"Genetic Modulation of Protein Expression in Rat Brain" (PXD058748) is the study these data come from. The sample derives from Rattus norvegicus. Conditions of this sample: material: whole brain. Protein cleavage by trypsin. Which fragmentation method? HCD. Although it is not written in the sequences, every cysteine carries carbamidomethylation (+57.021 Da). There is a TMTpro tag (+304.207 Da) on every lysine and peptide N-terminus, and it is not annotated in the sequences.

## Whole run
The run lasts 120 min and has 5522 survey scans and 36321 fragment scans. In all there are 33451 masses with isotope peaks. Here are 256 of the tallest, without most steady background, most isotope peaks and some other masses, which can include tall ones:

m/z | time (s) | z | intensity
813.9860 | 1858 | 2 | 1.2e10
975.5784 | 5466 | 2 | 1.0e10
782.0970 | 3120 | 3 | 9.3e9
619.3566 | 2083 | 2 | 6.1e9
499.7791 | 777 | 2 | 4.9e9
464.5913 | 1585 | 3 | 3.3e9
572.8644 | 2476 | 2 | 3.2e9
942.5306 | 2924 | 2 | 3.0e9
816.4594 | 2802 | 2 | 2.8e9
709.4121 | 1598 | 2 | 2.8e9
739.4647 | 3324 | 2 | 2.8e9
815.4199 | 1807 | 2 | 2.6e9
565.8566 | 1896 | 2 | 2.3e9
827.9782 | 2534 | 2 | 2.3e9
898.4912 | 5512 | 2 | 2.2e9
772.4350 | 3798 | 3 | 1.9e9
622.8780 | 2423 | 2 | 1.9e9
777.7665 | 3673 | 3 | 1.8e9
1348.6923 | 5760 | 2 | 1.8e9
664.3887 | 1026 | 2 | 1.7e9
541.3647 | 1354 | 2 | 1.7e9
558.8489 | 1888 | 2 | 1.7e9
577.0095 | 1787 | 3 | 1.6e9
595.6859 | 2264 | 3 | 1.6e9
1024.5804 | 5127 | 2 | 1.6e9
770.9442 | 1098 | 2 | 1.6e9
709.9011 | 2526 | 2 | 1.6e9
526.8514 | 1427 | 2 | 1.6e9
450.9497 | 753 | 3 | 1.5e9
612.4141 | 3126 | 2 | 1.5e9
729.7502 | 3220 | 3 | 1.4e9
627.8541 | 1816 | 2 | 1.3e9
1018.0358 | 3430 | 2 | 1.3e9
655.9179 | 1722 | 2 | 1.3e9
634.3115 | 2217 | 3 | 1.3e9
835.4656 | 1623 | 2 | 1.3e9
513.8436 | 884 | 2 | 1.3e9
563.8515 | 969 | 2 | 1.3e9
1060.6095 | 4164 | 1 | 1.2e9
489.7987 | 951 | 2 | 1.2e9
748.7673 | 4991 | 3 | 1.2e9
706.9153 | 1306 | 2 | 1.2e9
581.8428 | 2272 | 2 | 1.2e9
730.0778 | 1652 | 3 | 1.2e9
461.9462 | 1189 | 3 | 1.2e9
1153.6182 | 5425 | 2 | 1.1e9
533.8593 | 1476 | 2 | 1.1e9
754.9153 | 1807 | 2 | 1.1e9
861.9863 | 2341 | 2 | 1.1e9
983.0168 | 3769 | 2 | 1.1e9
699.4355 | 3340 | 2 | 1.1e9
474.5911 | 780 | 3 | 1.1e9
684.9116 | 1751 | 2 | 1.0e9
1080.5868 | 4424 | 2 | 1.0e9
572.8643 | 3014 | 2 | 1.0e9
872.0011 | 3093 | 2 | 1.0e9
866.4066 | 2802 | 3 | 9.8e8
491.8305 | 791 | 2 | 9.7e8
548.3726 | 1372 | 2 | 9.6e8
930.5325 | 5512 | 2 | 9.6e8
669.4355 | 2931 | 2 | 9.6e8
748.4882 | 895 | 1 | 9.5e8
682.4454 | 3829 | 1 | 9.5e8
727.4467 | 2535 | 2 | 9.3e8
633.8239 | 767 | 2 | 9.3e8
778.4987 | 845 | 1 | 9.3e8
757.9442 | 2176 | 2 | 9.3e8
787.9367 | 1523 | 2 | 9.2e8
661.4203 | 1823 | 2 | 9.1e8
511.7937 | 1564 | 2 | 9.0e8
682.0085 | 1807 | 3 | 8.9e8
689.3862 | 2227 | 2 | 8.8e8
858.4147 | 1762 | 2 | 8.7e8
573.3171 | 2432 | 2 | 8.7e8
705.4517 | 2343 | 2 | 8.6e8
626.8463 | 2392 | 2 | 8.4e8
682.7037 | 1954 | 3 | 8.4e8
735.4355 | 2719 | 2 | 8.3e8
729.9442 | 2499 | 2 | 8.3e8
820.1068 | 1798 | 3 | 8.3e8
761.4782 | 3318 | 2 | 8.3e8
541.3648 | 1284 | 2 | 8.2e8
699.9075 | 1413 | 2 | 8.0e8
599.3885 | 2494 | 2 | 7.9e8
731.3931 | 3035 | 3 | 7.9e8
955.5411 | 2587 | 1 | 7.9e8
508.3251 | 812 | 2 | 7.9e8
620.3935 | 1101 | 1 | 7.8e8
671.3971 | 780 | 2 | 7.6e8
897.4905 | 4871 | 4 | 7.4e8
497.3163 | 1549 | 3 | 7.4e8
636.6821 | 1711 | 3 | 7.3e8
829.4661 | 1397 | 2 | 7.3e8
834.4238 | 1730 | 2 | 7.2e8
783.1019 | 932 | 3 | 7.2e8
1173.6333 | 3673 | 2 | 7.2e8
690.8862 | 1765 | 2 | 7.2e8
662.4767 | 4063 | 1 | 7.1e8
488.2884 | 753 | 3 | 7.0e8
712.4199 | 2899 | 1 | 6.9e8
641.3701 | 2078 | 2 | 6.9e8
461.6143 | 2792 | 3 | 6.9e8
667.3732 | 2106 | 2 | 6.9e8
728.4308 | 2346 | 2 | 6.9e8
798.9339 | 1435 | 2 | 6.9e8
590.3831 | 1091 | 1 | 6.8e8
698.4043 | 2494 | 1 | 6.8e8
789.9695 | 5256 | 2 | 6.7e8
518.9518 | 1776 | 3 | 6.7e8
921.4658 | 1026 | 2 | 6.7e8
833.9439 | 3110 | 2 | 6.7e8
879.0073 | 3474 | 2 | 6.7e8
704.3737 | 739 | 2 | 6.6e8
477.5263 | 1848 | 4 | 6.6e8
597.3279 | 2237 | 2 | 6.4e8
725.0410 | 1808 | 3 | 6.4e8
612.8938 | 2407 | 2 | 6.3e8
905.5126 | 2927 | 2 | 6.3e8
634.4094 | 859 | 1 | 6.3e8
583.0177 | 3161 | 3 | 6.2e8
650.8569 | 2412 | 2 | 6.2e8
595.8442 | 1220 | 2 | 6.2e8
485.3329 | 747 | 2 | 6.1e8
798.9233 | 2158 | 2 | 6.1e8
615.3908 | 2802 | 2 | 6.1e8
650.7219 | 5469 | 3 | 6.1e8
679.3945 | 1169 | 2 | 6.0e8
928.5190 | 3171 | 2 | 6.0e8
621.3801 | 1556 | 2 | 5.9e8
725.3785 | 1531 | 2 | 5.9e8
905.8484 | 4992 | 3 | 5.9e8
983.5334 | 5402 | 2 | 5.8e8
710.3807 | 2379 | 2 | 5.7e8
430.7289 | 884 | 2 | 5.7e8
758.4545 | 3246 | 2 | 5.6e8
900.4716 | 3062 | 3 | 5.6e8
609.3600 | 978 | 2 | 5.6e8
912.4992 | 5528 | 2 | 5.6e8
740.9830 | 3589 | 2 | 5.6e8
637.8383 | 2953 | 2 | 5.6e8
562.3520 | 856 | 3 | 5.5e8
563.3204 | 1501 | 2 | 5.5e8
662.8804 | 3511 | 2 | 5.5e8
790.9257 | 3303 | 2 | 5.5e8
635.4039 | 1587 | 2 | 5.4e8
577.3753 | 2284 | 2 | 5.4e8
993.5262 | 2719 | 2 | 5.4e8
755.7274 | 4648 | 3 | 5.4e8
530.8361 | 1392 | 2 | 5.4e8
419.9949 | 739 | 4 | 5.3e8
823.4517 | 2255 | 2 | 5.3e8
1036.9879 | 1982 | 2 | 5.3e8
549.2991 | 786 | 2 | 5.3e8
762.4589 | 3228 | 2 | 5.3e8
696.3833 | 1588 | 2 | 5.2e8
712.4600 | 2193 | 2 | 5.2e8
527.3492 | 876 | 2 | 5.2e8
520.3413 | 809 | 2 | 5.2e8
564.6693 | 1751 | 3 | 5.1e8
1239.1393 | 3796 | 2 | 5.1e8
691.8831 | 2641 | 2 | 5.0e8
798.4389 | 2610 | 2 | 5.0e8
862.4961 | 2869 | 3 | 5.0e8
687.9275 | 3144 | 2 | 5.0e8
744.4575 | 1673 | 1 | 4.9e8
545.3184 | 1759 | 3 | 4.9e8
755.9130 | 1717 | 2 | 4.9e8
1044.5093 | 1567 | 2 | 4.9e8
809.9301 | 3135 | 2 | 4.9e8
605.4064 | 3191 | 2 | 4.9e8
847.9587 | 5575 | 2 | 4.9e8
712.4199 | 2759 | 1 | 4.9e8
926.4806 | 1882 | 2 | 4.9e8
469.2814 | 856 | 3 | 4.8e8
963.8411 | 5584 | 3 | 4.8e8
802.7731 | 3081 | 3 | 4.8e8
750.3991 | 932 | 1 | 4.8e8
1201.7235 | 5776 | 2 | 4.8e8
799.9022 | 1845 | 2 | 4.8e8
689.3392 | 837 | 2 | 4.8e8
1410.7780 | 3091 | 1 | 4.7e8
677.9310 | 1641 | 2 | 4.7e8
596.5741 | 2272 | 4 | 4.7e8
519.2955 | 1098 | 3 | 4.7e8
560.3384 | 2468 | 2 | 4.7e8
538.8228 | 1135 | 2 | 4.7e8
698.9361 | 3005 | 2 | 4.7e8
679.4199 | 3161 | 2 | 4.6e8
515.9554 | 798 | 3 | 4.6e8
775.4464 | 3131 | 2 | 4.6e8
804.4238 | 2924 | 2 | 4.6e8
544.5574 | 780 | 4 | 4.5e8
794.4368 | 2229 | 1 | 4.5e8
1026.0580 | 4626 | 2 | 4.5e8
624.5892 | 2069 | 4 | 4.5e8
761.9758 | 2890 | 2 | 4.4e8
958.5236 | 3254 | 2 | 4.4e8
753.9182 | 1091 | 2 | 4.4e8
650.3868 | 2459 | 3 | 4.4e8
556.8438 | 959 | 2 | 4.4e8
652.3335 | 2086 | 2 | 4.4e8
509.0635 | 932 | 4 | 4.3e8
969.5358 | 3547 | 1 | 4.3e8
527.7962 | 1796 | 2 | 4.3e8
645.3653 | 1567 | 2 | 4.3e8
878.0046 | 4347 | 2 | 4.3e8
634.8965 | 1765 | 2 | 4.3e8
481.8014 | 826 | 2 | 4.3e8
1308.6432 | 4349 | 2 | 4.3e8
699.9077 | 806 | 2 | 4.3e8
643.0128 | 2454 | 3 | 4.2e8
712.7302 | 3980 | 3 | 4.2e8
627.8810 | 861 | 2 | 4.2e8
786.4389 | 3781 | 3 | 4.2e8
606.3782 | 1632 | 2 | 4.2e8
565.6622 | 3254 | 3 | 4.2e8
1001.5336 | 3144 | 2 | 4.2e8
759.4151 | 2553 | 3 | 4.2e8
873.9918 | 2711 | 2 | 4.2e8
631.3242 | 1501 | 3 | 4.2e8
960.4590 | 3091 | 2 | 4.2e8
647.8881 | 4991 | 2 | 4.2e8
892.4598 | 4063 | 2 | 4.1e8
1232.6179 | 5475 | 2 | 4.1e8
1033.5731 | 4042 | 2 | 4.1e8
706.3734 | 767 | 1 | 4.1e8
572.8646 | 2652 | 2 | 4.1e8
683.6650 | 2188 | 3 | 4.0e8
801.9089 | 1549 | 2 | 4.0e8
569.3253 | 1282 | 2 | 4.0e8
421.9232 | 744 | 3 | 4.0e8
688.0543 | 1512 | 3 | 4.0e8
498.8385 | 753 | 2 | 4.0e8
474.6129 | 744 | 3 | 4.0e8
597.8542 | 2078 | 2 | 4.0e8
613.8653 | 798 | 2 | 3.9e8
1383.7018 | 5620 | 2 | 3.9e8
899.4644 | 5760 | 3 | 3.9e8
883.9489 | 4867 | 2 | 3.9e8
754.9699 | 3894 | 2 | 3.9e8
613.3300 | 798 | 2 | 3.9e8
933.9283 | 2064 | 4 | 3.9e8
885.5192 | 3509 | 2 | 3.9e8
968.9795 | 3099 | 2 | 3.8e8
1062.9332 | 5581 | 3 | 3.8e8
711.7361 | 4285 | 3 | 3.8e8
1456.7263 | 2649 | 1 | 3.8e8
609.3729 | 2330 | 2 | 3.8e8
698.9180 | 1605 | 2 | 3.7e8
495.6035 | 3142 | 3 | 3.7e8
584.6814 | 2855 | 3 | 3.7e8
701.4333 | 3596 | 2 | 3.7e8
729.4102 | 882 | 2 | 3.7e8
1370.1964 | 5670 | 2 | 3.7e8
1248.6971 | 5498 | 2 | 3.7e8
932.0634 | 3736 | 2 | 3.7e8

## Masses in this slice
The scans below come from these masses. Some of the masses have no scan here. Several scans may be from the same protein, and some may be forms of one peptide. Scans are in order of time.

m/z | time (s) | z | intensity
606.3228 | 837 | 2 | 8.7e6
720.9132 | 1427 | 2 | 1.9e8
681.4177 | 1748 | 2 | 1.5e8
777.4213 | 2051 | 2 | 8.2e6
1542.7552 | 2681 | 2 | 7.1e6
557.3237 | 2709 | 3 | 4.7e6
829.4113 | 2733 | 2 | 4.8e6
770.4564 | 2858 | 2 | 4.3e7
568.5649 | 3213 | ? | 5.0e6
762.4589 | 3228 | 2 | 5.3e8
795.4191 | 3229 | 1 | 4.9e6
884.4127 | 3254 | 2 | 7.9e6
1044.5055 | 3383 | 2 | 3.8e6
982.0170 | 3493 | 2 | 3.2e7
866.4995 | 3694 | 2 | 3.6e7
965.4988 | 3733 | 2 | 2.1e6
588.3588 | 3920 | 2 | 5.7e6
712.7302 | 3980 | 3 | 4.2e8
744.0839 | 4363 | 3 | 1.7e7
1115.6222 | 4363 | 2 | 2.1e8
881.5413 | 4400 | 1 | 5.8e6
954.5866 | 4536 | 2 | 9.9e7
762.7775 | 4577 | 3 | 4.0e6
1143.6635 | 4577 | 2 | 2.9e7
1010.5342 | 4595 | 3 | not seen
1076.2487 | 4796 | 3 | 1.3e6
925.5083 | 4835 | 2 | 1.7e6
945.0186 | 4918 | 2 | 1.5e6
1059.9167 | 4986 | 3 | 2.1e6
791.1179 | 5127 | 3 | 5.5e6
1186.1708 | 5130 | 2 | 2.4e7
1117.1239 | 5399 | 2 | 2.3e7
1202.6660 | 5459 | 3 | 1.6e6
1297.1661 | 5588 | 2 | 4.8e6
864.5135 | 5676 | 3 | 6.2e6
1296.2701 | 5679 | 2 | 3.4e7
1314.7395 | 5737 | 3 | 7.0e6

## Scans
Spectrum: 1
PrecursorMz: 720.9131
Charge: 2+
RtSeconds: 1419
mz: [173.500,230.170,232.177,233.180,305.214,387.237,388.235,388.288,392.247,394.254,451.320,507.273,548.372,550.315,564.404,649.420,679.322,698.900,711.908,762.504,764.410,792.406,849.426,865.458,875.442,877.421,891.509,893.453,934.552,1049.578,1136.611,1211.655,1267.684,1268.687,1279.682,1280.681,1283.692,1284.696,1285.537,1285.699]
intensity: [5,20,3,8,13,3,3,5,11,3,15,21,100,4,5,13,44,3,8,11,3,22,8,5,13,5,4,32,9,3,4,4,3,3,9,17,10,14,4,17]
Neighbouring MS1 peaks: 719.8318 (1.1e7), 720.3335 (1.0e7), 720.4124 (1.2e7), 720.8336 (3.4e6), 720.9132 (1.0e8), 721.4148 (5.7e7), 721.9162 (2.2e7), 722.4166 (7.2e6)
Assignment: SASPDDIK (very likely)
Source protein: DnaJ heat shock protein family (Hsp40) member B2 (Dnajb2, A0A8I6A3U5)
Fragment ions: 451.320 y1, 564.404 y2, 891.509 y5, 1049.578 y7, 392.247 b1, 550.315 b3, 877.421 b6, 849.426 a6, 711.908 precursor-H2O 2+, 305.214 cleaved tag

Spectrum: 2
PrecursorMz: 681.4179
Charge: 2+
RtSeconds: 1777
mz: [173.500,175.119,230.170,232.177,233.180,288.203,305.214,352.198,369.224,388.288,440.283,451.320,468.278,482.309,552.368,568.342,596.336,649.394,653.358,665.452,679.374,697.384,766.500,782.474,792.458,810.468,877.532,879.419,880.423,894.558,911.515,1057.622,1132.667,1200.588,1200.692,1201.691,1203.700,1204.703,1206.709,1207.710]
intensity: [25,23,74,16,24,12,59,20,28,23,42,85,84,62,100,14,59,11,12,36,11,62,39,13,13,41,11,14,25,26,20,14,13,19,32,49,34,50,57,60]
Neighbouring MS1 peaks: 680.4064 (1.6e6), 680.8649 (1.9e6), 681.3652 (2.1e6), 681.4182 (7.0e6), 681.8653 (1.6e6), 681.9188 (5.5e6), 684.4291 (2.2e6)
Assignment: SGFTITK (toss-up)
Source protein: Nucleoside diphosphate kinase homolog 7 (Nme7, Q9QXL7), if the peptide is right
Fragment ions: 451.320 y1, 552.368 y2, 665.452 y3, 766.500 y4, 596.336 b3, 697.384 b4, 810.468 b5, 911.515 b6, 679.374 b4-H2O, 792.458 b5-H2O, 568.342 a3, 782.474 a5, 305.214 cleaved tag

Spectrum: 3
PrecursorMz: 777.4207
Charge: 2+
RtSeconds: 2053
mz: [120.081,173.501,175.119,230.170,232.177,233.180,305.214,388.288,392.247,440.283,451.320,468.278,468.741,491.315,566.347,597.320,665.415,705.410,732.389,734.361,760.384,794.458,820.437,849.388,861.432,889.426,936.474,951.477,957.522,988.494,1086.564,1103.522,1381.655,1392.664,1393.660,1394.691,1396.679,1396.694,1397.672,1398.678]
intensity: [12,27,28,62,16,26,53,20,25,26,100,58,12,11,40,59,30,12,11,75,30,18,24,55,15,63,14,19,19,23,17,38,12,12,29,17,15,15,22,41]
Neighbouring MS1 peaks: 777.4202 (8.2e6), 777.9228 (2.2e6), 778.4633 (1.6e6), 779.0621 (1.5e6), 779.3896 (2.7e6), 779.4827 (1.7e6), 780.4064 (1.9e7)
Assignment: YEYEVDK (near certain)
Source protein: Endoplasmic reticulum-Golgi intermediate compartment protein (Ergic2, A6IN52)
Fragment ions: 451.320 y1, 566.347 y2, 665.415 y3, 794.458 y4, 957.522 y5, 1086.564 y6, 468.278 b1, 597.320 b2, 760.384 b3, 889.426 b4, 988.494 b5, 1103.522 b6, 440.283 a1, 732.389 a3, 861.432 a4, 305.214 cleaved tag

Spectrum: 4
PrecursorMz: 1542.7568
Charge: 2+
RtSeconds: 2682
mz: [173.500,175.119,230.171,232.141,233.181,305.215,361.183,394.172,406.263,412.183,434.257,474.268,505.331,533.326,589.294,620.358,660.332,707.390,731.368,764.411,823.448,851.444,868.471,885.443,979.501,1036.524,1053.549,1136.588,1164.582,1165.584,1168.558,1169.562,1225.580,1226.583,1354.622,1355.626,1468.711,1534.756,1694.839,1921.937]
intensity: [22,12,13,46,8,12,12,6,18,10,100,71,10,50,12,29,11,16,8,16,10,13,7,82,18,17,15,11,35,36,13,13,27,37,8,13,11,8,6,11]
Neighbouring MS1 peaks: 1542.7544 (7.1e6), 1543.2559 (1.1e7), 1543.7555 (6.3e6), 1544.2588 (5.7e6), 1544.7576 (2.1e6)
Assignment: EVSSGSQGQPEGAVIEGPGEPGAADLEGR (near certain)
Source protein: Chloride intracellular channel protein 6 (Clic6, Q811Q2)
Fragment ions: 175.119 y1, 232.141 y2, 361.183 y3, 474.268 y4, 589.294 y5, 660.332 y6, 731.368 y7, 885.443 y9, 1168.558 y12, 1225.580 y13, 1354.622 y14, 1694.839 y18, 434.257 b1, 533.326 b2, 620.358 b3, 707.390 b4, 764.411 b5, 851.444 b6, 979.501 b7, 1036.524 b8, 1164.582 b9, 406.263 a1, 505.331 a2, 823.448 a6, 1136.588 a9, 412.183 internal GQPE, 305.215 cleaved tag, 1165.584 b9 isotope, 1169.562 y12 isotope, 1226.583 y13 isotope

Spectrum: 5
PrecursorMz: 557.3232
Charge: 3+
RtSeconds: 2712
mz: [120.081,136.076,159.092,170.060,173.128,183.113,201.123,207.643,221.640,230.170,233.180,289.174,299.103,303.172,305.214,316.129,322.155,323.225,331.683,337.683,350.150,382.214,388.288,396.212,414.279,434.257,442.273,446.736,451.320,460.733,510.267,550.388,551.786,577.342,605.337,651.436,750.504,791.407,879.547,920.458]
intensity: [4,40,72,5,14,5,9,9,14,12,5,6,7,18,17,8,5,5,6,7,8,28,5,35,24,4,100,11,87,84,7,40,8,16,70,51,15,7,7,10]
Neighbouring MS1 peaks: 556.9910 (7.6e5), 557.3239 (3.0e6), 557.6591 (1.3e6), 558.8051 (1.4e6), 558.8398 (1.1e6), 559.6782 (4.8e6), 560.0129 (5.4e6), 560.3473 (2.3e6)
Assignment: HYWEVTVK (near certain)
Source protein: SPRY domain-containing protein 4 (Spryd4, Q4FZT8)
Fragment ions: 451.320 y1, 550.388 y2, 651.436 y3, 750.504 y4, 879.547 y5, 442.273 b1, 221.640 b1 2+, 605.337 b2, 303.172 b2 2+, 396.212 b3 2+, 920.458 b4, 460.733 b4 2+, 510.267 b5 2+, 551.786 b6-H2O 2+, 414.279 a1, 577.342 a2, 173.128 internal VT-CO, 183.113 internal VT-H2O, 201.123 internal VT, 316.129 internal WE, 322.155 internal YW-CO, 350.150 internal YW, 136.076 immonium Y, 159.092 immonium W, 305.214 cleaved tag

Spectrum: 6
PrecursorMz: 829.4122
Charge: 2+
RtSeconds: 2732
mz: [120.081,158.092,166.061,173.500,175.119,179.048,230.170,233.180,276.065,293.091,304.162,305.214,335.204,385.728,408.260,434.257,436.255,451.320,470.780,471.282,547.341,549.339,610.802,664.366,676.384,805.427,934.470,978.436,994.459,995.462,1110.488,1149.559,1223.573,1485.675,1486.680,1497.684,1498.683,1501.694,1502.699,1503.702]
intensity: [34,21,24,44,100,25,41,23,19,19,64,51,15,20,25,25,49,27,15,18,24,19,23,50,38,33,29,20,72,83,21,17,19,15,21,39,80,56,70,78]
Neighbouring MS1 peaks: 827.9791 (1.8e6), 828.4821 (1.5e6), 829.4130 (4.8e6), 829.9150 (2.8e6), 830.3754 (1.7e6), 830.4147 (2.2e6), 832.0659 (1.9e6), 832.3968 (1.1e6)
Assignment: MLDQATNFEER (near certain)
Source protein: RCG35999, isoform CRA_b (Smtn, A6IKC2)
Fragment ions: 175.119 y1, 304.162 y2, 994.459 y8, 436.255 b1, 549.339 b2, 664.366 b3, 158.092 y1-NH3, 408.260 a1, 120.081 immonium F, 305.214 cleaved tag, 995.462 y8 isotope

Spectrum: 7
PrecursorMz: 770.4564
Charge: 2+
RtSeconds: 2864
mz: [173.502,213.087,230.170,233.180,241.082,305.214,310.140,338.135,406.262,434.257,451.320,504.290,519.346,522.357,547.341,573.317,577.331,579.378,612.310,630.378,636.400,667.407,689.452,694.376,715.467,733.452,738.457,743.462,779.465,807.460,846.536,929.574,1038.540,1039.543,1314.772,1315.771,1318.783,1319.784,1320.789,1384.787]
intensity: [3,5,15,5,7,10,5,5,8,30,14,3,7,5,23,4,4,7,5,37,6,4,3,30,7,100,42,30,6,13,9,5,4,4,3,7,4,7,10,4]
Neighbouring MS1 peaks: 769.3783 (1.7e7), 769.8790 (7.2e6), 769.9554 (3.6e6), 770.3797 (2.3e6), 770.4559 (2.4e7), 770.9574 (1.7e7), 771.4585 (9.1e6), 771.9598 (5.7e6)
Assignment: ELM[Oxidation]IPGGAK (near certain)
Source protein: Dihydropyrimidinase-related protein 5 (Dpysl5, Q9JHU0)
Fragment ions: 451.320 y1, 522.357 y2, 579.378 y3, 636.400 y4, 733.452 y5, 846.536 y6, 434.257 b1, 547.341 b2, 694.376 b3, 807.460 b4, 929.574 y7-CH4SO, 630.378 b3-CH4SO, 743.462 b4-CH4SO, 406.262 a1, 519.346 a2, 779.465 a4, 738.457 precursor-CH4SO 2+, 305.214 cleaved tag

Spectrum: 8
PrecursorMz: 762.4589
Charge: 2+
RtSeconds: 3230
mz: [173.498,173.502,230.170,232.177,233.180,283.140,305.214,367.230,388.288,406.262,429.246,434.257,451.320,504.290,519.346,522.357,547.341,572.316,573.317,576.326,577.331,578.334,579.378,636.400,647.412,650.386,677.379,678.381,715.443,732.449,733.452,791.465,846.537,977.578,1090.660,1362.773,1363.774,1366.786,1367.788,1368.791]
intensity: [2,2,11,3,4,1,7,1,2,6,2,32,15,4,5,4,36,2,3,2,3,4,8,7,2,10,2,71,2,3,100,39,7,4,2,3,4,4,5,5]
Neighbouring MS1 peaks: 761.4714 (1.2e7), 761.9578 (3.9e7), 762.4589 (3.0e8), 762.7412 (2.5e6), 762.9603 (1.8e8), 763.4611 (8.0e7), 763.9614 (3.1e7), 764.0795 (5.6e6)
Against scan 7, the neutral mass is about 16.00 Da lighter. Recurring here: that scan's b1, b2, y1, y2, y3, y4, y5 and y6. Shifted by that mass: that scan's b3 to 678.381, b4 to 791.465.
Assignment: ELMIPGGAK (near certain)
Source protein: Dihydropyrimidinase-related protein 5 (Dpysl5, Q9JHU0)
Fragment ions: 451.320 y1, 522.357 y2, 579.378 y3, 636.400 y4, 733.452 y5, 367.230 y5 2+, 846.537 y6, 977.578 y7, 1090.660 y8, 434.257 b1, 547.341 b2, 678.381 b3, 791.465 b4, 406.262 a1, 519.346 a2, 650.386 a3, 283.140 internal PGGA, 305.214 cleaved tag

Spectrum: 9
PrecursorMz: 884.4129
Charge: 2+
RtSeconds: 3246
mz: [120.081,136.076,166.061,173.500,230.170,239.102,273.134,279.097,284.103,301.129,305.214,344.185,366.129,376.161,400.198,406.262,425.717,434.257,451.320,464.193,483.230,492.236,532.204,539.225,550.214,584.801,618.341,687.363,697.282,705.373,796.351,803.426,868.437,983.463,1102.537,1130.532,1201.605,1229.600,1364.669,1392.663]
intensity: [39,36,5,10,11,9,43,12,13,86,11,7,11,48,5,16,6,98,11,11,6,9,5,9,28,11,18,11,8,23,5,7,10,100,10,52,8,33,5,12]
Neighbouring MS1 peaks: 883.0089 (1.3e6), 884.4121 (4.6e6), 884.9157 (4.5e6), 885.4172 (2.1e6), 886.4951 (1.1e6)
Assignment: EPSSYDFVYHYG (near certain)
Source protein: Engulfment and cell motility 2 (Elmo2, A0A8I6G6K9)
Fragment ions: 239.102 y2, 376.161 y3, 539.225 y4, 434.257 b1, 618.341 b3, 705.373 b4, 868.437 b5, 983.463 b6, 1130.532 b7, 1229.600 b8, 1392.663 b9, 687.363 b4-H2O, 406.262 a1, 1102.537 a7, 1201.605 a8, 1364.669 a9, 273.134 internal YH-CO, 279.097 internal YD, 301.129 internal YH, 366.129 internal SYD, 400.198 internal VYH, 464.193 internal YHY, 550.214 internal PSSYD, 697.282 internal PSSYDF, 120.081 immonium F, 136.076 immonium Y, 305.214 cleaved tag

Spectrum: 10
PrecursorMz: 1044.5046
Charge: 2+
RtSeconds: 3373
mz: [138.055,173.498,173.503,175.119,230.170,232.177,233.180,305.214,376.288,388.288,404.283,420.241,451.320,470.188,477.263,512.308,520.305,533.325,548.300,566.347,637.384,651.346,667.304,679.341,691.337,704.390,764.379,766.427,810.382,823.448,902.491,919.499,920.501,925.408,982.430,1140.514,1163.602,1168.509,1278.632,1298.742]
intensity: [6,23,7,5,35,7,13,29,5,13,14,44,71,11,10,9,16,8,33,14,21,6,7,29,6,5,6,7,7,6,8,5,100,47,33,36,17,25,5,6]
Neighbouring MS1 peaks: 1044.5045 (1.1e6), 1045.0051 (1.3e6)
Assignment: DGAMMDGWPGEADK (near certain)
Source protein: Small G protein signaling modulator 1 (Sgsm1, A0A8I6A6E1)
Fragment ions: 451.320 y1, 566.347 y2, 637.384 y3, 766.427 y4, 823.448 y5, 920.501 y6, 1163.602 y8, 1278.632 y9, 420.241 b1, 477.263 b2, 548.300 b3, 679.341 b4, 810.382 b5, 925.408 b6, 982.430 b7, 1168.509 b8, 902.491 y6-H2O, 520.305 a3, 651.346 a4, 1140.514 a8, 470.188 internal PGEAD, 305.214 cleaved tag

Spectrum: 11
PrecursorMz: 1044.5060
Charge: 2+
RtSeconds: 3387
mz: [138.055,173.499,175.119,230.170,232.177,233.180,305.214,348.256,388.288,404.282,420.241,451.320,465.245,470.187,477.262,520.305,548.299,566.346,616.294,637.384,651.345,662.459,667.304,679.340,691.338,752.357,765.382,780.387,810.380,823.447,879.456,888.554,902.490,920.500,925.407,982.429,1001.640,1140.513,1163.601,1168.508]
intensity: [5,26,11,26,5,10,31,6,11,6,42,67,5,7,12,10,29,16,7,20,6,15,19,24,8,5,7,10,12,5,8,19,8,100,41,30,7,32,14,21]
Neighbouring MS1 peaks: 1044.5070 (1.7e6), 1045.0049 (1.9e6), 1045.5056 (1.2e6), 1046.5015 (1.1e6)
The same precursor as scan 10 and at about the same time. The peaks in common include scan 10's b7, b8, y1, y2, y3, y5, y6 and y8.
Assignment: DGAMMDGWPGEADK (near certain)
Source protein: Small G protein signaling modulator 1 (Sgsm1, A0A8I6A6E1)
Fragment ions: 451.320 y1, 566.346 y2, 637.384 y3, 823.447 y5, 920.500 y6, 1163.601 y8, 420.241 b1, 477.262 b2, 548.299 b3, 679.340 b4, 810.380 b5, 925.407 b6, 982.429 b7, 1168.508 b8, 902.490 y6-H2O, 520.305 a3, 651.345 a4, 1140.513 a8, 470.187 internal PGEAD, 305.214 cleaved tag

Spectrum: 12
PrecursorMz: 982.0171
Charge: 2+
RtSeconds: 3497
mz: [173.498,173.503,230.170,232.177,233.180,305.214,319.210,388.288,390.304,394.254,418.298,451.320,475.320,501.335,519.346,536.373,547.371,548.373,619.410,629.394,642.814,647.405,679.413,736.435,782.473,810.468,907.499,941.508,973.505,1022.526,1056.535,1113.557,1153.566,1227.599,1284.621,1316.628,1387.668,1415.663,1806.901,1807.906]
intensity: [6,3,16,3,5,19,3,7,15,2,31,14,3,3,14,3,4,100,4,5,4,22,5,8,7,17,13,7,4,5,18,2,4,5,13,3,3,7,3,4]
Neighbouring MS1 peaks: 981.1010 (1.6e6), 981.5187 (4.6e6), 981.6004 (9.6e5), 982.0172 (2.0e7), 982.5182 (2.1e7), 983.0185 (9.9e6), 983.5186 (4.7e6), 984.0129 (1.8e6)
Assignment: LTQYMDGNGMPK (near certain)
Source protein: Calcium/calmodulin-dependent protein kinase type II subunit delta (Camk2d, P15791)
Fragment ions: 451.320 y1, 548.373 y2, 679.413 y3, 736.435 y4, 907.499 y6, 1022.526 y7, 1153.566 y8, 1316.628 y9, 418.298 b1, 519.346 b2, 647.405 b3, 810.468 b4, 941.508 b5, 1056.535 b6, 1113.557 b7, 1227.599 b8, 1284.621 b9, 1415.663 b10, 501.335 b2-H2O, 629.394 b3-H2O, 390.304 a1, 619.410 a3, 782.473 a4, 1387.668 a10, 973.505 precursor-NH3 2+, 305.214 cleaved tag

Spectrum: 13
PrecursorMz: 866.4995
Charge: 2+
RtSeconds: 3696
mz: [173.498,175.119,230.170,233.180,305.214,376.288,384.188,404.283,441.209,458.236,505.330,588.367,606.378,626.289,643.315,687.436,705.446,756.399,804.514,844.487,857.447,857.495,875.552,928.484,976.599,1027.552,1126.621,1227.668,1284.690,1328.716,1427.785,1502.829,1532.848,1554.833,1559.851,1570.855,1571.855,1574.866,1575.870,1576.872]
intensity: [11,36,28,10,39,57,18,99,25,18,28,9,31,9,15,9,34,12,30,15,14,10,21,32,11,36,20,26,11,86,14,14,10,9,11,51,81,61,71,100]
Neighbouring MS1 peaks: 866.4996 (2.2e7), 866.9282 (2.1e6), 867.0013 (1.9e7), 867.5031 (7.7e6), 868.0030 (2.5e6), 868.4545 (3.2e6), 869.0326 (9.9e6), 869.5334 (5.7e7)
Assignment: VTTVVATLGQGPER (near certain)
Source protein: Glycogen synthase kinase-3 alpha (Gsk3a, P18265)
Fragment ions: 175.119 y1, 458.236 y4, 643.315 y6, 756.399 y7, 857.447 y8, 928.484 y9, 1027.552 y10, 1126.621 y11, 1227.668 y12, 1328.716 y13, 404.283 b1, 505.330 b2, 606.378 b3, 705.446 b4, 804.514 b5, 875.552 b6, 976.599 b7, 384.188 y3-NH3, 441.209 y4-NH3, 626.289 y6-NH3, 588.367 b3-H2O, 687.436 b4-H2O, 376.288 a1, 857.495 precursor-H2O 2+, 305.214 cleaved tag

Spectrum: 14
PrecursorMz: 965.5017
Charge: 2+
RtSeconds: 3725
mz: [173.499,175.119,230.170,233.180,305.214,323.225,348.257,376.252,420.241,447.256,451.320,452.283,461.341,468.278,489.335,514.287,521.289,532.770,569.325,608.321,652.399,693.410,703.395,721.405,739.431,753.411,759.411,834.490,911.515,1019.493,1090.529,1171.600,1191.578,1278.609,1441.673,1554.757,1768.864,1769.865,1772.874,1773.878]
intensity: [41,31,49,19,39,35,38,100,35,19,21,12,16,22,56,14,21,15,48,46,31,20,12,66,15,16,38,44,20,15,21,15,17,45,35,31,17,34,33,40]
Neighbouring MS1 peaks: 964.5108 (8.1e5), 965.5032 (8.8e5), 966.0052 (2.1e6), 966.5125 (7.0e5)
Assignment: ALYSTAMESIQGGAAR (near certain)
Source protein: 1-phosphatidylinositol-4-phosphate 5-kinase (Pip5k1c, F1M8H6)
Fragment ions: 175.119 y1, 759.411 y8, 1019.493 y10, 1090.529 y11, 1191.578 y12, 1278.609 y13, 1441.673 y14, 1554.757 y15, 376.252 b1, 489.335 b2, 652.399 b3, 739.431 b4, 911.515 b6, 1171.600 b8, 348.257 a1, 461.341 a2, 305.214 cleaved tag

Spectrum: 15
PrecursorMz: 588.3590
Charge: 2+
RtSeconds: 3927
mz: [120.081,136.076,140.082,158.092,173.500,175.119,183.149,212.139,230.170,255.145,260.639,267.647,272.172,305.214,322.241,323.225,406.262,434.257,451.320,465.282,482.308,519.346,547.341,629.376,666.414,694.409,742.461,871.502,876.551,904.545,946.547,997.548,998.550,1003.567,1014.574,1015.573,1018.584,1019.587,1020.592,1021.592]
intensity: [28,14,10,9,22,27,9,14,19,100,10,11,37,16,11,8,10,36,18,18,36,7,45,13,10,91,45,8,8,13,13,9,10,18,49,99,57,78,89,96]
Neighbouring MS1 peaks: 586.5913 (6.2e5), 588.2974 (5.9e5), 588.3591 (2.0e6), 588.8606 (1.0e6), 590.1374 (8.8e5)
Assignment: EFIPLPR (likely); or EIFPLPR (long shot)
The order of two neighbouring residues is in doubt.
Source protein: URB1 ribosome biogenesis homolog (Urb1, D4A7S4), if the peptide is right
Fragment ions (best match): 175.119 y1, 272.172 y2, 482.308 y4, 742.461 y6, 434.257 b1, 694.409 b3, 904.545 b5, 158.092 y1-NH3, 255.145 y2-NH3, 465.282 y4-NH3, 406.262 a1, 666.414 a3, 876.551 a5, 120.081 immonium F, 305.214 cleaved tag

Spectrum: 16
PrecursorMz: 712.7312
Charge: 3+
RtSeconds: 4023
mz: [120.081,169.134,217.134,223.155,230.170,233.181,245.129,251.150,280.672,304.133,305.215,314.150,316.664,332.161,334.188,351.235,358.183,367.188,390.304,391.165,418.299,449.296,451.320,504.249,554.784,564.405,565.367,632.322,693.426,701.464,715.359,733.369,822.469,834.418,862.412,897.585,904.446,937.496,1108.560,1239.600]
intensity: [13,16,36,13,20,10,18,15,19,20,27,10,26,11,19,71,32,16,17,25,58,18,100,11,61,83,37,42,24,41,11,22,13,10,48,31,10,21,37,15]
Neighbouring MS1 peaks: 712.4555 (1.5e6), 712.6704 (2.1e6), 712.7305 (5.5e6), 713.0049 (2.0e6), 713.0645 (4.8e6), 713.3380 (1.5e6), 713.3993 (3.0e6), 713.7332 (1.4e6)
Assignment: LFQEDNGMPVHLK (near certain)
Source protein: Cytochrome c oxidase subunit 7A2, mitochondrial (Cox7a2, P35171)
Fragment ions: 451.320 y1, 564.405 y2, 701.464 y3, 351.235 y3 2+, 897.585 y5, 449.296 y5 2+, 418.299 b1, 565.367 b2, 693.426 b3, 822.469 b4, 937.496 b5, 1108.560 b7, 1239.600 b8, 390.304 a1, 223.155 internal HL-CO, 251.150 internal HL, 334.188 internal PVH, 120.081 immonium F, 305.215 cleaved tag

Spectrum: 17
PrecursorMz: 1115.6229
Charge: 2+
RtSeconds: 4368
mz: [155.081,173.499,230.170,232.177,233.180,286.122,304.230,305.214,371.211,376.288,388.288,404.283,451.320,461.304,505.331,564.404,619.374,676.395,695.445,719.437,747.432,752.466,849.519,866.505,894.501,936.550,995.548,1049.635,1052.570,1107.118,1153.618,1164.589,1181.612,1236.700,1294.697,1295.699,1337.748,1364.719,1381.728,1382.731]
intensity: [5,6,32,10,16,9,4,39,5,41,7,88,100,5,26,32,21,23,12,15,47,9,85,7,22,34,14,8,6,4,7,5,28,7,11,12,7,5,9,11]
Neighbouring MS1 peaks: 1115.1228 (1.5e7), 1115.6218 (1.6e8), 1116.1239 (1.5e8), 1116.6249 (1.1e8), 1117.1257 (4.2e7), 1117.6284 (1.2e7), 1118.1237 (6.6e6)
Assignment: VTNGAFTGEISPGMIK (near certain)
Source protein: Triosephosphate isomerase (Tpi1, P48500)
Fragment ions: 451.320 y1, 564.404 y2, 695.445 y3, 752.466 y4, 849.519 y5, 936.550 y6, 1049.635 y7, 404.283 b1, 505.331 b2, 619.374 b3, 676.395 b4, 747.432 b5, 894.501 b6, 995.548 b7, 1052.570 b8, 1181.612 b9, 1294.697 b10, 1381.728 b11, 1164.589 b9-NH3, 376.288 a1, 719.437 a5, 866.505 a6, 1153.618 a9, 1107.118 precursor-NH3 2+, 155.081 internal PG, 286.122 internal PGM, 305.214 cleaved tag, 1295.699 b10 isotope, 1382.731 b11 isotope

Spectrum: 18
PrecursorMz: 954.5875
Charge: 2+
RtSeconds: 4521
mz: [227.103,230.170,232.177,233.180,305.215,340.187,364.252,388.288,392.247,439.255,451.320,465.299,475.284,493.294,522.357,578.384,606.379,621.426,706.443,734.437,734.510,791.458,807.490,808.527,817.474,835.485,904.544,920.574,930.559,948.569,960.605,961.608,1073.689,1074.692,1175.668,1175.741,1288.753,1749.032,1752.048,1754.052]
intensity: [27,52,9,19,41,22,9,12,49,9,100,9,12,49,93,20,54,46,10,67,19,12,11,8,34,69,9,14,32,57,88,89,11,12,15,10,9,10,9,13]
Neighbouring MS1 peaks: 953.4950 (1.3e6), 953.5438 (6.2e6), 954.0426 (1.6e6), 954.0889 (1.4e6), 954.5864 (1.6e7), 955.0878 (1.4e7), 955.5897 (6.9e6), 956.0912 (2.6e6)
Assignment: STLQTLPEIVAK (near certain)
Source protein: Mitochondrial proton/calcium exchanger protein (Letm1, Q5XIN6)
Fragment ions: 451.320 y1, 522.357 y2, 621.426 y3, 734.510 y4, 960.605 y6, 1073.689 y7, 392.247 b1, 493.294 b2, 606.379 b3, 734.437 b4, 835.485 b5, 948.569 b6, 475.284 b2-H2O, 817.474 b5-H2O, 930.559 b6-H2O, 364.252 a1, 465.299 a2, 578.384 a3, 706.443 a4, 807.490 a5, 920.574 a6, 227.103 internal PE, 340.187 internal LPE, 439.255 internal PEIV, 305.215 cleaved tag, 961.608 y6 isotope, 1074.692 y7 isotope

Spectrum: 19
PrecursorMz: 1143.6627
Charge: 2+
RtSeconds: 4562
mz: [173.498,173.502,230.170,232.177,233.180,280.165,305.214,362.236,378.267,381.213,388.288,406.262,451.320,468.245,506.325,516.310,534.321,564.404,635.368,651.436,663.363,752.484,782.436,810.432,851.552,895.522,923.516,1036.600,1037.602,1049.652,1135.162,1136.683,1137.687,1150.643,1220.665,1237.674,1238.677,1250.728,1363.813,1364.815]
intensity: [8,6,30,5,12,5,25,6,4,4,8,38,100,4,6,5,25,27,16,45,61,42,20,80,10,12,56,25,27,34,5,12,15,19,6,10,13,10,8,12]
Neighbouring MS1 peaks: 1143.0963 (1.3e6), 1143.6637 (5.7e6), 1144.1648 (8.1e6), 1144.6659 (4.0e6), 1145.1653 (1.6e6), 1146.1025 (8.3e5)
Assignment: TQEFILNSPTVTSIK (near certain)
Source protein: Peroxisomal acyl-coenzyme A oxidase 1 (Acox1, P07872)
Fragment ions: 451.320 y1, 564.404 y2, 651.436 y3, 752.484 y4, 851.552 y5, 1049.652 y7, 1136.683 y8, 1250.728 y9, 1363.813 y10, 406.262 b1, 534.321 b2, 663.363 b3, 810.432 b4, 923.516 b5, 1036.600 b6, 1150.643 b7, 1237.674 b8, 516.310 b2-H2O, 378.267 a1, 506.325 a2, 635.368 a3, 782.436 a4, 895.522 a5, 305.214 cleaved tag, 1037.602 b6 isotope, 1137.687 y8 isotope, 1238.677 b8 isotope, 1364.815 y10 isotope

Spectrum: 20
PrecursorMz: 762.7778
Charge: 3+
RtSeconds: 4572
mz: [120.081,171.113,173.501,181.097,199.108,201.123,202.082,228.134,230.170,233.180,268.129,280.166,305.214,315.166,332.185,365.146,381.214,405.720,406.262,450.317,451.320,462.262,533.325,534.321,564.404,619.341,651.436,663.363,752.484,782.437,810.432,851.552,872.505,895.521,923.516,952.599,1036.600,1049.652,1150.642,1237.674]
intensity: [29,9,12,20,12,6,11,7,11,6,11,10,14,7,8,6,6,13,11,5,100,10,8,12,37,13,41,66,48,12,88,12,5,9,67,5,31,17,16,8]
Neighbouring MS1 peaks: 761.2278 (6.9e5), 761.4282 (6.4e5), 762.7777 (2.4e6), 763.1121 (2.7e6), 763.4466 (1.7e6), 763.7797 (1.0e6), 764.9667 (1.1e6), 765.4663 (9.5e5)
Same neutral mass as scan 19, in a different charge state and at about the same time. Shared peaks include that scan's b7, b8, y1, y2, y3, y4, y5 and y7.
Assignment: TQEFILNSPTVTSIK (near certain)
Source protein: Peroxisomal acyl-coenzyme A oxidase 1 (Acox1, P07872)
Fragment ions: 451.320 y1, 564.404 y2, 651.436 y3, 752.484 y4, 851.552 y5, 952.599 y6, 1049.652 y7, 406.262 b1, 534.321 b2, 663.363 b3, 810.432 b4, 923.516 b5, 1036.600 b6, 1150.642 b7, 1237.674 b8, 782.437 a4, 895.521 a5, 171.113 internal PT-CO, 181.097 internal PT-H2O, 199.108 internal PT, 201.123 internal TV, 202.082 internal NS, 228.134 internal LN, 315.166 internal LNS, 120.081 immonium F, 305.214 cleaved tag

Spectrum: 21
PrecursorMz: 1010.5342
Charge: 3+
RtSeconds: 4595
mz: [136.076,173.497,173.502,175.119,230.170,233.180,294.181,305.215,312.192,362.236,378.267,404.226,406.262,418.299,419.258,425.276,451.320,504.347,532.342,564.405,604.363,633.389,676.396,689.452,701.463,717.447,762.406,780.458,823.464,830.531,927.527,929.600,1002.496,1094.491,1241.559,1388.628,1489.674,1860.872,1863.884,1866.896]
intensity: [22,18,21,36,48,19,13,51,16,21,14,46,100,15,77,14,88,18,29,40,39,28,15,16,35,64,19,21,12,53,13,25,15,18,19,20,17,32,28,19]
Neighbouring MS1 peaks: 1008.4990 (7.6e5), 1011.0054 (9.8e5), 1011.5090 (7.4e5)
Assignment: TPTLIVYGDQDPMGSSSFQHLK (very likely)
Source protein: Putative protein-lysine deacylase ABHD14B (Abhd14b, Q6DGG1)
Fragment ions: 451.320 y1, 564.405 y2, 701.463 y3, 406.262 b1, 604.363 b3, 717.447 b4, 830.531 b5, 929.600 b6, 1863.884 y14-NH3, 378.267 a1, 689.452 a4, 294.181 internal PTL-H2O, 312.192 internal PTL, 425.276 internal PTLI, 136.076 immonium Y, 305.215 cleaved tag
Apparently also in the isolation window: NITFFSTNCVEGTAR (2+, m/z 1011.01): 175.119 y1, 404.226 y4, 532.342 b2, 633.389 b3, 780.458 b4, 927.527 b5, 1094.491 y10, 1241.559 y11, 1388.628 y12, 1489.674 y13

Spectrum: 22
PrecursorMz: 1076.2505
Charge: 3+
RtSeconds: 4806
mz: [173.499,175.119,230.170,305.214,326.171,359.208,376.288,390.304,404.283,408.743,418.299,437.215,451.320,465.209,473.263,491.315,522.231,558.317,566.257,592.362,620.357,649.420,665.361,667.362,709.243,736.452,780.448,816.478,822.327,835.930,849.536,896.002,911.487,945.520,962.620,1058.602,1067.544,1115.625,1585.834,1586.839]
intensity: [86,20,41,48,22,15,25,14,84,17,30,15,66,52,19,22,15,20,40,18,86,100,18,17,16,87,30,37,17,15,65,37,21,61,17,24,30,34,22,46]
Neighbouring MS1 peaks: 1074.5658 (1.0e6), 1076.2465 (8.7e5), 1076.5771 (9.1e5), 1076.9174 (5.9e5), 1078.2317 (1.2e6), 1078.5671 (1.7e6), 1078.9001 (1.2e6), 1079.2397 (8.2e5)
Assignment: VSEPVEIGIQVTPDEDDHLLSPTK (near certain)
Source protein: BCL11 transcription factor B (Bcl11b, A0A0G2JTB3)
Fragment ions: 451.320 y1, 649.420 y3, 736.452 y4, 849.536 y5, 962.620 y6, 835.930 y12 2+, 404.283 b1, 491.315 b2, 620.357 b3, 816.478 b5, 945.520 b6, 1058.602 b7, 1115.625 b8, 376.288 a1, 592.362 a3, 326.171 internal EPV, 709.243 internal PDEDDH, 305.214 cleaved tag

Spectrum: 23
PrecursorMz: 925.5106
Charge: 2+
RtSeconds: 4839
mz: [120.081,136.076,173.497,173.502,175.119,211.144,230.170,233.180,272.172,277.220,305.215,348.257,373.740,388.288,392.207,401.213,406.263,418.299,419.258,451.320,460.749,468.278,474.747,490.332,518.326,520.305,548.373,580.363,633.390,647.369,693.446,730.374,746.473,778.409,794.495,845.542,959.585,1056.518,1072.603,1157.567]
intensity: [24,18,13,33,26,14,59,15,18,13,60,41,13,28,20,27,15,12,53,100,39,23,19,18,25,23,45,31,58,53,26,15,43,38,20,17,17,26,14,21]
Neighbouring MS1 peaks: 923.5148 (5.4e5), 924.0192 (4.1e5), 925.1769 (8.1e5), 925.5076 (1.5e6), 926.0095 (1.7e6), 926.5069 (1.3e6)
Assignment: NVEMFMTIEK (very likely)
Source protein: SWI/SNF related, matrix associated, actin dependent regulator of chromatin, subfamily c, member 2 (Smarcc2, D4A510)
Fragment ions: 451.320 y1, 580.363 y2, 693.446 y3, 794.495 y4, 1072.603 y6, 419.258 b1, 518.326 b2, 647.369 b3, 778.409 b4, 1056.518 b6, 1157.567 b7, 490.332 a2, 120.081 immonium F, 305.215 cleaved tag

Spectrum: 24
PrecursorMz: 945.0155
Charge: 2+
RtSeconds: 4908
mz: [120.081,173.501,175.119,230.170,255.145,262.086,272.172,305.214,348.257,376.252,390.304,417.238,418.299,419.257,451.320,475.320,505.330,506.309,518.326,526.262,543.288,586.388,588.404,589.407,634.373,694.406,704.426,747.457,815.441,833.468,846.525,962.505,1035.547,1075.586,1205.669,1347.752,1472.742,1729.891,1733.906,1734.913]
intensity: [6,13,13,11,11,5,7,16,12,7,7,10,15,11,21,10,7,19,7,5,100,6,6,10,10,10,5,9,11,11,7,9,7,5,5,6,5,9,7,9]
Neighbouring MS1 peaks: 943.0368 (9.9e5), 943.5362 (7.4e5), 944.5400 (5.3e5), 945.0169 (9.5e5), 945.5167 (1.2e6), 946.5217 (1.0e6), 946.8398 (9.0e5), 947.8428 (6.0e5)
Assignment: LSELVQAVSDPSSPR (near certain)
Source protein: Tripeptidyl-peptidase 1 (Tpp1, Q9EQV6)
Fragment ions: 175.119 y1, 272.172 y2, 543.288 y5, 418.299 b1, 505.330 b2, 634.373 b3, 747.457 b4, 846.525 b5, 255.145 y2-NH3, 526.262 y5-NH3, 390.304 a1, 305.214 cleaved tag
Apparently also in the isolation window: NVLCGNIPPDLFAR (2+, m/z 945.51): 506.309 y4, 518.326 b2, 815.441 y7, 962.505 b6, 1075.586 b7

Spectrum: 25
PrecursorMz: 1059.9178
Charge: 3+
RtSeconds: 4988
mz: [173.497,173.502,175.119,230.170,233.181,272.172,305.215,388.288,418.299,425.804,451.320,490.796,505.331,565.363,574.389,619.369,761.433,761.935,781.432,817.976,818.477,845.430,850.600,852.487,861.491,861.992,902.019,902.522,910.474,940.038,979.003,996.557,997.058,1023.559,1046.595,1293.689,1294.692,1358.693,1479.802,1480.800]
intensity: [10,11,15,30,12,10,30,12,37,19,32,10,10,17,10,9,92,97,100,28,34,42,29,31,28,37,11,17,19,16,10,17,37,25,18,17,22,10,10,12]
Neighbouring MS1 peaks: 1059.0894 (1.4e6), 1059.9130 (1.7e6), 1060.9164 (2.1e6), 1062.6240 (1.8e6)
Assignment: LKPECLGDISVGNVLEPGAGAVM[Oxidation]AR (very likely)
Source protein: 3-ketoacyl-CoA thiolase A, peroxisomal (Acaa1a, P21775)
Fragment ions: 175.119 y1, 845.430 y9, 418.299 b1, 850.600 b2, 425.804 b2 2+, 761.433 b8 2+, 817.976 b9 2+, 861.491 b10 2+, 996.557 b13 2+, 781.432 y9-CH4SO, 910.474 y10-CH4SO, 1023.559 y11-CH4SO, 1293.689 y14-CH4SO, 852.487 b10-H2O 2+, 902.019 b11-H2O 2+, 305.215 cleaved tag, 761.935 b8 2+ isotope, 818.477 b9 2+ isotope, 861.992 b10 2+ isotope, 902.522 b11-H2O 2+ isotope, 997.058 b13 2+ isotope, 1294.692 y14-CH4SO isotope

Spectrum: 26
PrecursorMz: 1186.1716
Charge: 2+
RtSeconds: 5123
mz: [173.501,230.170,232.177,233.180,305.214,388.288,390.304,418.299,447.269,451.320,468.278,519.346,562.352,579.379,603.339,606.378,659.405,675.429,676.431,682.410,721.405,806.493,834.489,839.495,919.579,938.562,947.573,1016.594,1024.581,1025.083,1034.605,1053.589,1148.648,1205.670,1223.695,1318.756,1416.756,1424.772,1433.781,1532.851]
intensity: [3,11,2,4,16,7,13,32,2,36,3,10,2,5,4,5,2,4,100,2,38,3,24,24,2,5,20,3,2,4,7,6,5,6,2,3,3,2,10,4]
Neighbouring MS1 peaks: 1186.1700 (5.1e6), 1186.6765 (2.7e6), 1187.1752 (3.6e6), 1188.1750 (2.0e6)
Assignment: ITSDLLSNGIDVYPQK (near certain)
Source protein: Septin-9 (Septin9, Q9QZR6)
Fragment ions: 451.320 y1, 579.379 y2, 676.431 y3, 839.495 y4, 938.562 y5, 1053.589 y6, 1223.695 y8, 1424.772 y10, 418.299 b1, 519.346 b2, 606.378 b3, 721.405 b4, 834.489 b5, 947.573 b6, 1034.605 b7, 1148.648 b8, 1205.670 b9, 1318.756 b10, 1433.781 b11, 1532.851 b12, 562.352 y2-NH3, 659.405 y3-NH3, 1016.594 b7-H2O, 1416.756 b11-NH3, 390.304 a1, 806.493 a5, 919.579 a6, 305.214 cleaved tag

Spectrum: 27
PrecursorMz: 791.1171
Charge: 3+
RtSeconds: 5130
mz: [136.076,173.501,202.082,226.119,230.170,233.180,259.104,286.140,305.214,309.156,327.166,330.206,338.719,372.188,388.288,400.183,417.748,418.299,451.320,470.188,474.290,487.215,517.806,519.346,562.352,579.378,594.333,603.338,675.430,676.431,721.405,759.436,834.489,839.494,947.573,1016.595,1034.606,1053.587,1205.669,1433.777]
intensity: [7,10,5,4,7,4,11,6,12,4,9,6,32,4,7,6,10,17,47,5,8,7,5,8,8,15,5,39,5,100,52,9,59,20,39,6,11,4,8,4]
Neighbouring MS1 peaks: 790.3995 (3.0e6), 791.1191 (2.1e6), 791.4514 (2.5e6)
The same neutral mass as scan 26, at another charge and at about the same time. Shared peaks include scan 26's b7, b9, b11, y1, y2, y3, y4 and y6.
Assignment: ITSDLLSNGIDVYPQK (near certain)
Source protein: Septin-9 (Septin9, Q9QZR6)
Fragment ions: 451.320 y1, 579.378 y2, 676.431 y3, 338.719 y3 2+, 839.494 y4, 1053.587 y6, 418.299 b1, 519.346 b2, 721.405 b4, 834.489 b5, 947.573 b6, 1034.606 b7, 1205.669 b9, 1433.777 b11, 562.352 y2-NH3, 330.206 y3-NH3 2+, 1016.595 b7-H2O, 202.082 internal SN, 226.119 internal PQ, 259.104 internal SNG, 286.140 internal GID, 372.188 internal LSNG, 400.183 internal NGID, 136.076 immonium Y, 305.214 cleaved tag

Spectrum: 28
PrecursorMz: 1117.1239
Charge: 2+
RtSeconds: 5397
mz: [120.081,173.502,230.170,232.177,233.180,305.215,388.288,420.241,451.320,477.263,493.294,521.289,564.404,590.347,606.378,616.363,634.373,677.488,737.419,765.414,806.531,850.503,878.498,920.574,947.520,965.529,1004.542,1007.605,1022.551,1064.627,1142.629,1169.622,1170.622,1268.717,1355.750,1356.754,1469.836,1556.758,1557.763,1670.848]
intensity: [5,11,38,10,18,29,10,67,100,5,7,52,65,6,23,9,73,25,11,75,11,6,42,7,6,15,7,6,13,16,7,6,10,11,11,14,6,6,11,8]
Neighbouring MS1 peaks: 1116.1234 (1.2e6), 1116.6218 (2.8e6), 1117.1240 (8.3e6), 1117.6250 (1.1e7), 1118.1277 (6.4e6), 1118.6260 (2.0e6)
Assignment: DTLMLSGFGSNEILK (near certain)
Source protein: TBC1 domain family member 17 (Tbc1d17, A6JAS9)
Fragment ions: 451.320 y1, 564.404 y2, 677.488 y3, 806.531 y4, 920.574 y5, 1007.605 y6, 1064.627 y7, 1268.717 y9, 1355.750 y10, 420.241 b1, 521.289 b2, 634.373 b3, 765.414 b4, 878.498 b5, 965.529 b6, 1022.551 b7, 1169.622 b8, 1556.758 b12, 616.363 b3-H2O, 947.520 b6-H2O, 1004.542 b7-H2O, 493.294 a2, 606.378 a3, 737.419 a4, 850.503 a5, 120.081 immonium F, 305.215 cleaved tag, 1356.754 y10 isotope, 1557.763 b12 isotope

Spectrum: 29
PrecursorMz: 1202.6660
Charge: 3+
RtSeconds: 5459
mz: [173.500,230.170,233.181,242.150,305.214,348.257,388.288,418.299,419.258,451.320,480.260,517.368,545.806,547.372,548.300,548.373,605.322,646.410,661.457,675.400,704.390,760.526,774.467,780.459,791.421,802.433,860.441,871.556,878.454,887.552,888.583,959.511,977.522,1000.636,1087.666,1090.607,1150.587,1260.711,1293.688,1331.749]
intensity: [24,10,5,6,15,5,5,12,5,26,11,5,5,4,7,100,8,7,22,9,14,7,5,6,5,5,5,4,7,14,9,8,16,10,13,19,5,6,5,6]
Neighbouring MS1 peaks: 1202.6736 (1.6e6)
Assignment: NEGVSSVLLGASNAEQLM[Oxidation]ENIGAIQVLPK (near certain)
Source protein: Voltage-gated potassium channel subunit beta-2 (Kcnab2, P62483)
Fragment ions: 451.320 y1, 548.373 y2, 661.457 y3, 760.526 y4, 888.583 y5, 419.258 b1, 548.300 b2, 605.322 b3, 704.390 b4, 791.421 b5, 878.454 b6, 977.522 b7, 1090.607 b8, 1260.711 b10, 1331.749 b11, 871.556 y5-NH3, 860.441 b6-H2O, 959.511 b7-H2O, 242.150 internal QL, 305.214 cleaved tag

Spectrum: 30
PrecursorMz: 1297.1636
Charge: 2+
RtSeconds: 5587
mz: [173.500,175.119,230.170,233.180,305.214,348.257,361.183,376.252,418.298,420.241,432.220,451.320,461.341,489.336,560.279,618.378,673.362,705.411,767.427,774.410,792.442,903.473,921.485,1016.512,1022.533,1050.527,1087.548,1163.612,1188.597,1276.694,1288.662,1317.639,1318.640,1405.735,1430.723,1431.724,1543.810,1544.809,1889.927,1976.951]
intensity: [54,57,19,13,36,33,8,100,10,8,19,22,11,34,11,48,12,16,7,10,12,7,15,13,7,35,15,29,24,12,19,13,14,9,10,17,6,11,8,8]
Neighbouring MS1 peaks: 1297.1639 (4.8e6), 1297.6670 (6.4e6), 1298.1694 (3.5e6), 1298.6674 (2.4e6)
Assignment: ALESSEELLETANQTLQAADR (near certain)
Source protein: Fibronectin type III and SPRY domain-containing protein 1 (Fsd1, A0A9K3Y875)
Fragment ions: 175.119 y1, 361.183 y3, 432.220 y4, 560.279 y5, 673.362 y6, 774.410 y7, 1016.512 y9, 1087.548 y10, 1188.597 y11, 1317.639 y12, 1430.723 y13, 1543.810 y14, 376.252 b1, 489.336 b2, 618.378 b3, 705.411 b4, 792.442 b5, 921.485 b6, 1050.527 b7, 1163.612 b8, 1276.694 b9, 1405.735 b10, 903.473 b6-H2O, 348.257 a1, 461.341 a2, 1022.533 a7, 1288.662 precursor-NH3 2+, 305.214 cleaved tag, 1318.640 y12 isotope, 1544.809 y14 isotope

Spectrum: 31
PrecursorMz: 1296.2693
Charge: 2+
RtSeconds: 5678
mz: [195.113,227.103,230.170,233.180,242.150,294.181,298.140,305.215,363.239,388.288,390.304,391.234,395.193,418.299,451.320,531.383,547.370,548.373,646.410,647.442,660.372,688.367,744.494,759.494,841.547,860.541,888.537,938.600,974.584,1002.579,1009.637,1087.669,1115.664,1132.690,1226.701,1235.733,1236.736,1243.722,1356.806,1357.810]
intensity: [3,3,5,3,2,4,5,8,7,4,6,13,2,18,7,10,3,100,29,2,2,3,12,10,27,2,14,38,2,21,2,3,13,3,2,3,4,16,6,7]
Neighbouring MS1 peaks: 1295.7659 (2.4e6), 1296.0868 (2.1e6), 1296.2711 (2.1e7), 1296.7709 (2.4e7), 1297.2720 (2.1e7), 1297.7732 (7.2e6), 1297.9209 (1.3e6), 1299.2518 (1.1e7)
Assignment: LLDLENIQIPEAPPPVPK (near certain)
Source protein: Engulfment and cell motility 2 (Elmo2, A0A8I6G6K9)
Fragment ions: 451.320 y1, 548.373 y2, 647.442 y3, 744.494 y4, 841.547 y5, 938.600 y6, 1009.637 y7, 1235.733 y9, 418.299 b1, 531.383 b2, 646.410 b3, 759.494 b4, 888.537 b5, 1002.579 b6, 1115.664 b7, 1243.722 b8, 1356.806 b9, 1226.701 b8-NH3, 390.304 a1, 860.541 a5, 974.584 a6, 1087.669 a7, 195.113 internal PP, 227.103 internal PE, 242.150 internal IQ, 294.181 internal PPV, 298.140 internal PEA, 391.234 internal PPPV, 395.193 internal PEAP, 305.215 cleaved tag, 1236.736 y9 isotope, 1357.810 b9 isotope

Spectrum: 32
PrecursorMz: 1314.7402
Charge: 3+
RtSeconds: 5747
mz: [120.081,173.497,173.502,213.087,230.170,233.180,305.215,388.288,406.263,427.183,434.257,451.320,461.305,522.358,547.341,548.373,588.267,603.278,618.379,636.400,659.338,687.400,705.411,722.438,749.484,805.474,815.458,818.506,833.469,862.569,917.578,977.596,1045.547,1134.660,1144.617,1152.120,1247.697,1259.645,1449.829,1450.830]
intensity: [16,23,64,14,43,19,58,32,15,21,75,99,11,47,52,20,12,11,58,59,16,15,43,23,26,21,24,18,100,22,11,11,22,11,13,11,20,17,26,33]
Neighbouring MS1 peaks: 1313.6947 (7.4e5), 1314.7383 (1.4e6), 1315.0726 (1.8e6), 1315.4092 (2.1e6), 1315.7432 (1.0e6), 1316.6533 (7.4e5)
Assignment: ELASQPDVDGFLVGGASLKPEFVDIINAK (near certain)
Source protein: Triosephosphate isomerase (Tpi1, P48500)
Fragment ions: 451.320 y1, 522.358 y2, 636.400 y3, 749.484 y4, 862.569 y5, 977.596 y6, 1449.829 y10, 434.257 b1, 547.341 b2, 618.379 b3, 705.411 b4, 833.469 b5, 1045.547 b7, 1144.617 b8, 1259.645 b9, 687.400 b4-H2O, 815.458 b5-H2O, 406.263 a1, 805.474 a5, 213.087 internal PD, 427.183 internal PDVD, 588.267 internal PEFVD, 120.081 immonium F, 305.215 cleaved tag, 1450.830 y10 isotope

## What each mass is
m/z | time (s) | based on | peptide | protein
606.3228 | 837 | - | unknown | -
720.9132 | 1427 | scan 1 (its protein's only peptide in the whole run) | SASPDDIK | Dnajb2 (rests on one peptide)
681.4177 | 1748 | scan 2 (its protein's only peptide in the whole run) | SGFTITK (uncertain) | Nme7, if the peptide is right (rests on one peptide)
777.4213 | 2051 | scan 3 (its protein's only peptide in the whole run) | YEYEVDK | Ergic2 (rests on one peptide)
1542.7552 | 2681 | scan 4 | EVSSGSQGQPEGAVIEGPGEPGAADLEGR | Clic6
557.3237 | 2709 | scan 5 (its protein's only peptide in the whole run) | HYWEVTVK | Spryd4 (rests on one peptide)
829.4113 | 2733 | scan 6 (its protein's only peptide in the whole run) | MLDQATNFEER | Smtn (rests on one peptide)
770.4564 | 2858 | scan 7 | ELM[Oxidation]IPGGAK | Dpysl5
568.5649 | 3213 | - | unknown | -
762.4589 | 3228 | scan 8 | ELMIPGGAK | Dpysl5
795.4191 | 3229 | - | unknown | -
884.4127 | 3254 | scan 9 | EPSSYDFVYHYG | Elmo2
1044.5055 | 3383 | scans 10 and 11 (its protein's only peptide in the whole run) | DGAMMDGWPGEADK | Sgsm1 (rests on one peptide)
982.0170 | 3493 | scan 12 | LTQYMDGNGMPK | Camk2d
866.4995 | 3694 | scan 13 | VTTVVATLGQGPER | Gsk3a
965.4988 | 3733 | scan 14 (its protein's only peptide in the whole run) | ALYSTAMESIQGGAAR | Pip5k1c (rests on one peptide)
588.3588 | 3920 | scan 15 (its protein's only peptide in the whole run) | EFIPLPR (uncertain) | Urb1, if the peptide is right (rests on one peptide)
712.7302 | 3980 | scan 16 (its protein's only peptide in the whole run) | LFQEDNGMPVHLK | Cox7a2 (rests on one peptide)
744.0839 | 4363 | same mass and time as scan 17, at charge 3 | VTNGAFTGEISPGMIK | Tpi1
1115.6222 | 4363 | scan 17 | VTNGAFTGEISPGMIK | Tpi1
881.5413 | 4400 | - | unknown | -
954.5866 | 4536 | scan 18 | STLQTLPEIVAK | Letm1
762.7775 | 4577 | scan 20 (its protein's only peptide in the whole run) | TQEFILNSPTVTSIK | Acox1 (rests on one peptide)
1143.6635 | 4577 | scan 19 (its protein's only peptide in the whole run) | TQEFILNSPTVTSIK | Acox1 (rests on one peptide)
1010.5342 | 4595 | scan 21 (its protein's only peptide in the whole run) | TPTLIVYGDQDPMGSSSFQHLK | Abhd14b (rests on one peptide)
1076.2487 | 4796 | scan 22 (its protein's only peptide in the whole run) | VSEPVEIGIQVTPDEDDHLLSPTK | Bcl11b (rests on one peptide)
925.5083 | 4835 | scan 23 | NVEMFMTIEK | Smarcc2
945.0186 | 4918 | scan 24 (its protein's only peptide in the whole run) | LSELVQAVSDPSSPR | Tpp1 (rests on one peptide)
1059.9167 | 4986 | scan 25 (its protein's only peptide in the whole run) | LKPECLGDISVGNVLEPGAGAVM[Oxidation]AR | Acaa1a (rests on one peptide)
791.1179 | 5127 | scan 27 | ITSDLLSNGIDVYPQK | Septin9
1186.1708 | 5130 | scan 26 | ITSDLLSNGIDVYPQK | Septin9
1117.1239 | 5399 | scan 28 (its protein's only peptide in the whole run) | DTLMLSGFGSNEILK | Tbc1d17 (rests on one peptide)
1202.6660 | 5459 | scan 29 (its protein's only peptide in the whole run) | NEGVSSVLLGASNAEQLM[Oxidation]ENIGAIQVLPK | Kcnab2 (rests on one peptide)
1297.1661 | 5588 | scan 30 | ALESSEELLETANQTLQAADR | Fsd1
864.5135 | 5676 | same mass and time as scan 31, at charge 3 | LLDLENIQIPEAPPPVPK | Elmo2
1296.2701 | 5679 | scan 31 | LLDLENIQIPEAPPPVPK | Elmo2
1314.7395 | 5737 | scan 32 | ELASQPDVDGFLVGGASLKPEFVDIINAK | Tpi1

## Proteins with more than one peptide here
- Scans 9 and 31: 2 peptides of Engulfment and cell motility 2 (Elmo2, A0A8I6G6K9). These scans cover residues 705-734 of its 734 residues.
- Scans 17 and 32: 2 peptides of Triosephosphate isomerase (Tpi1, P48500). These scans cover residues 70-85 and 220-248 of its 249 residues.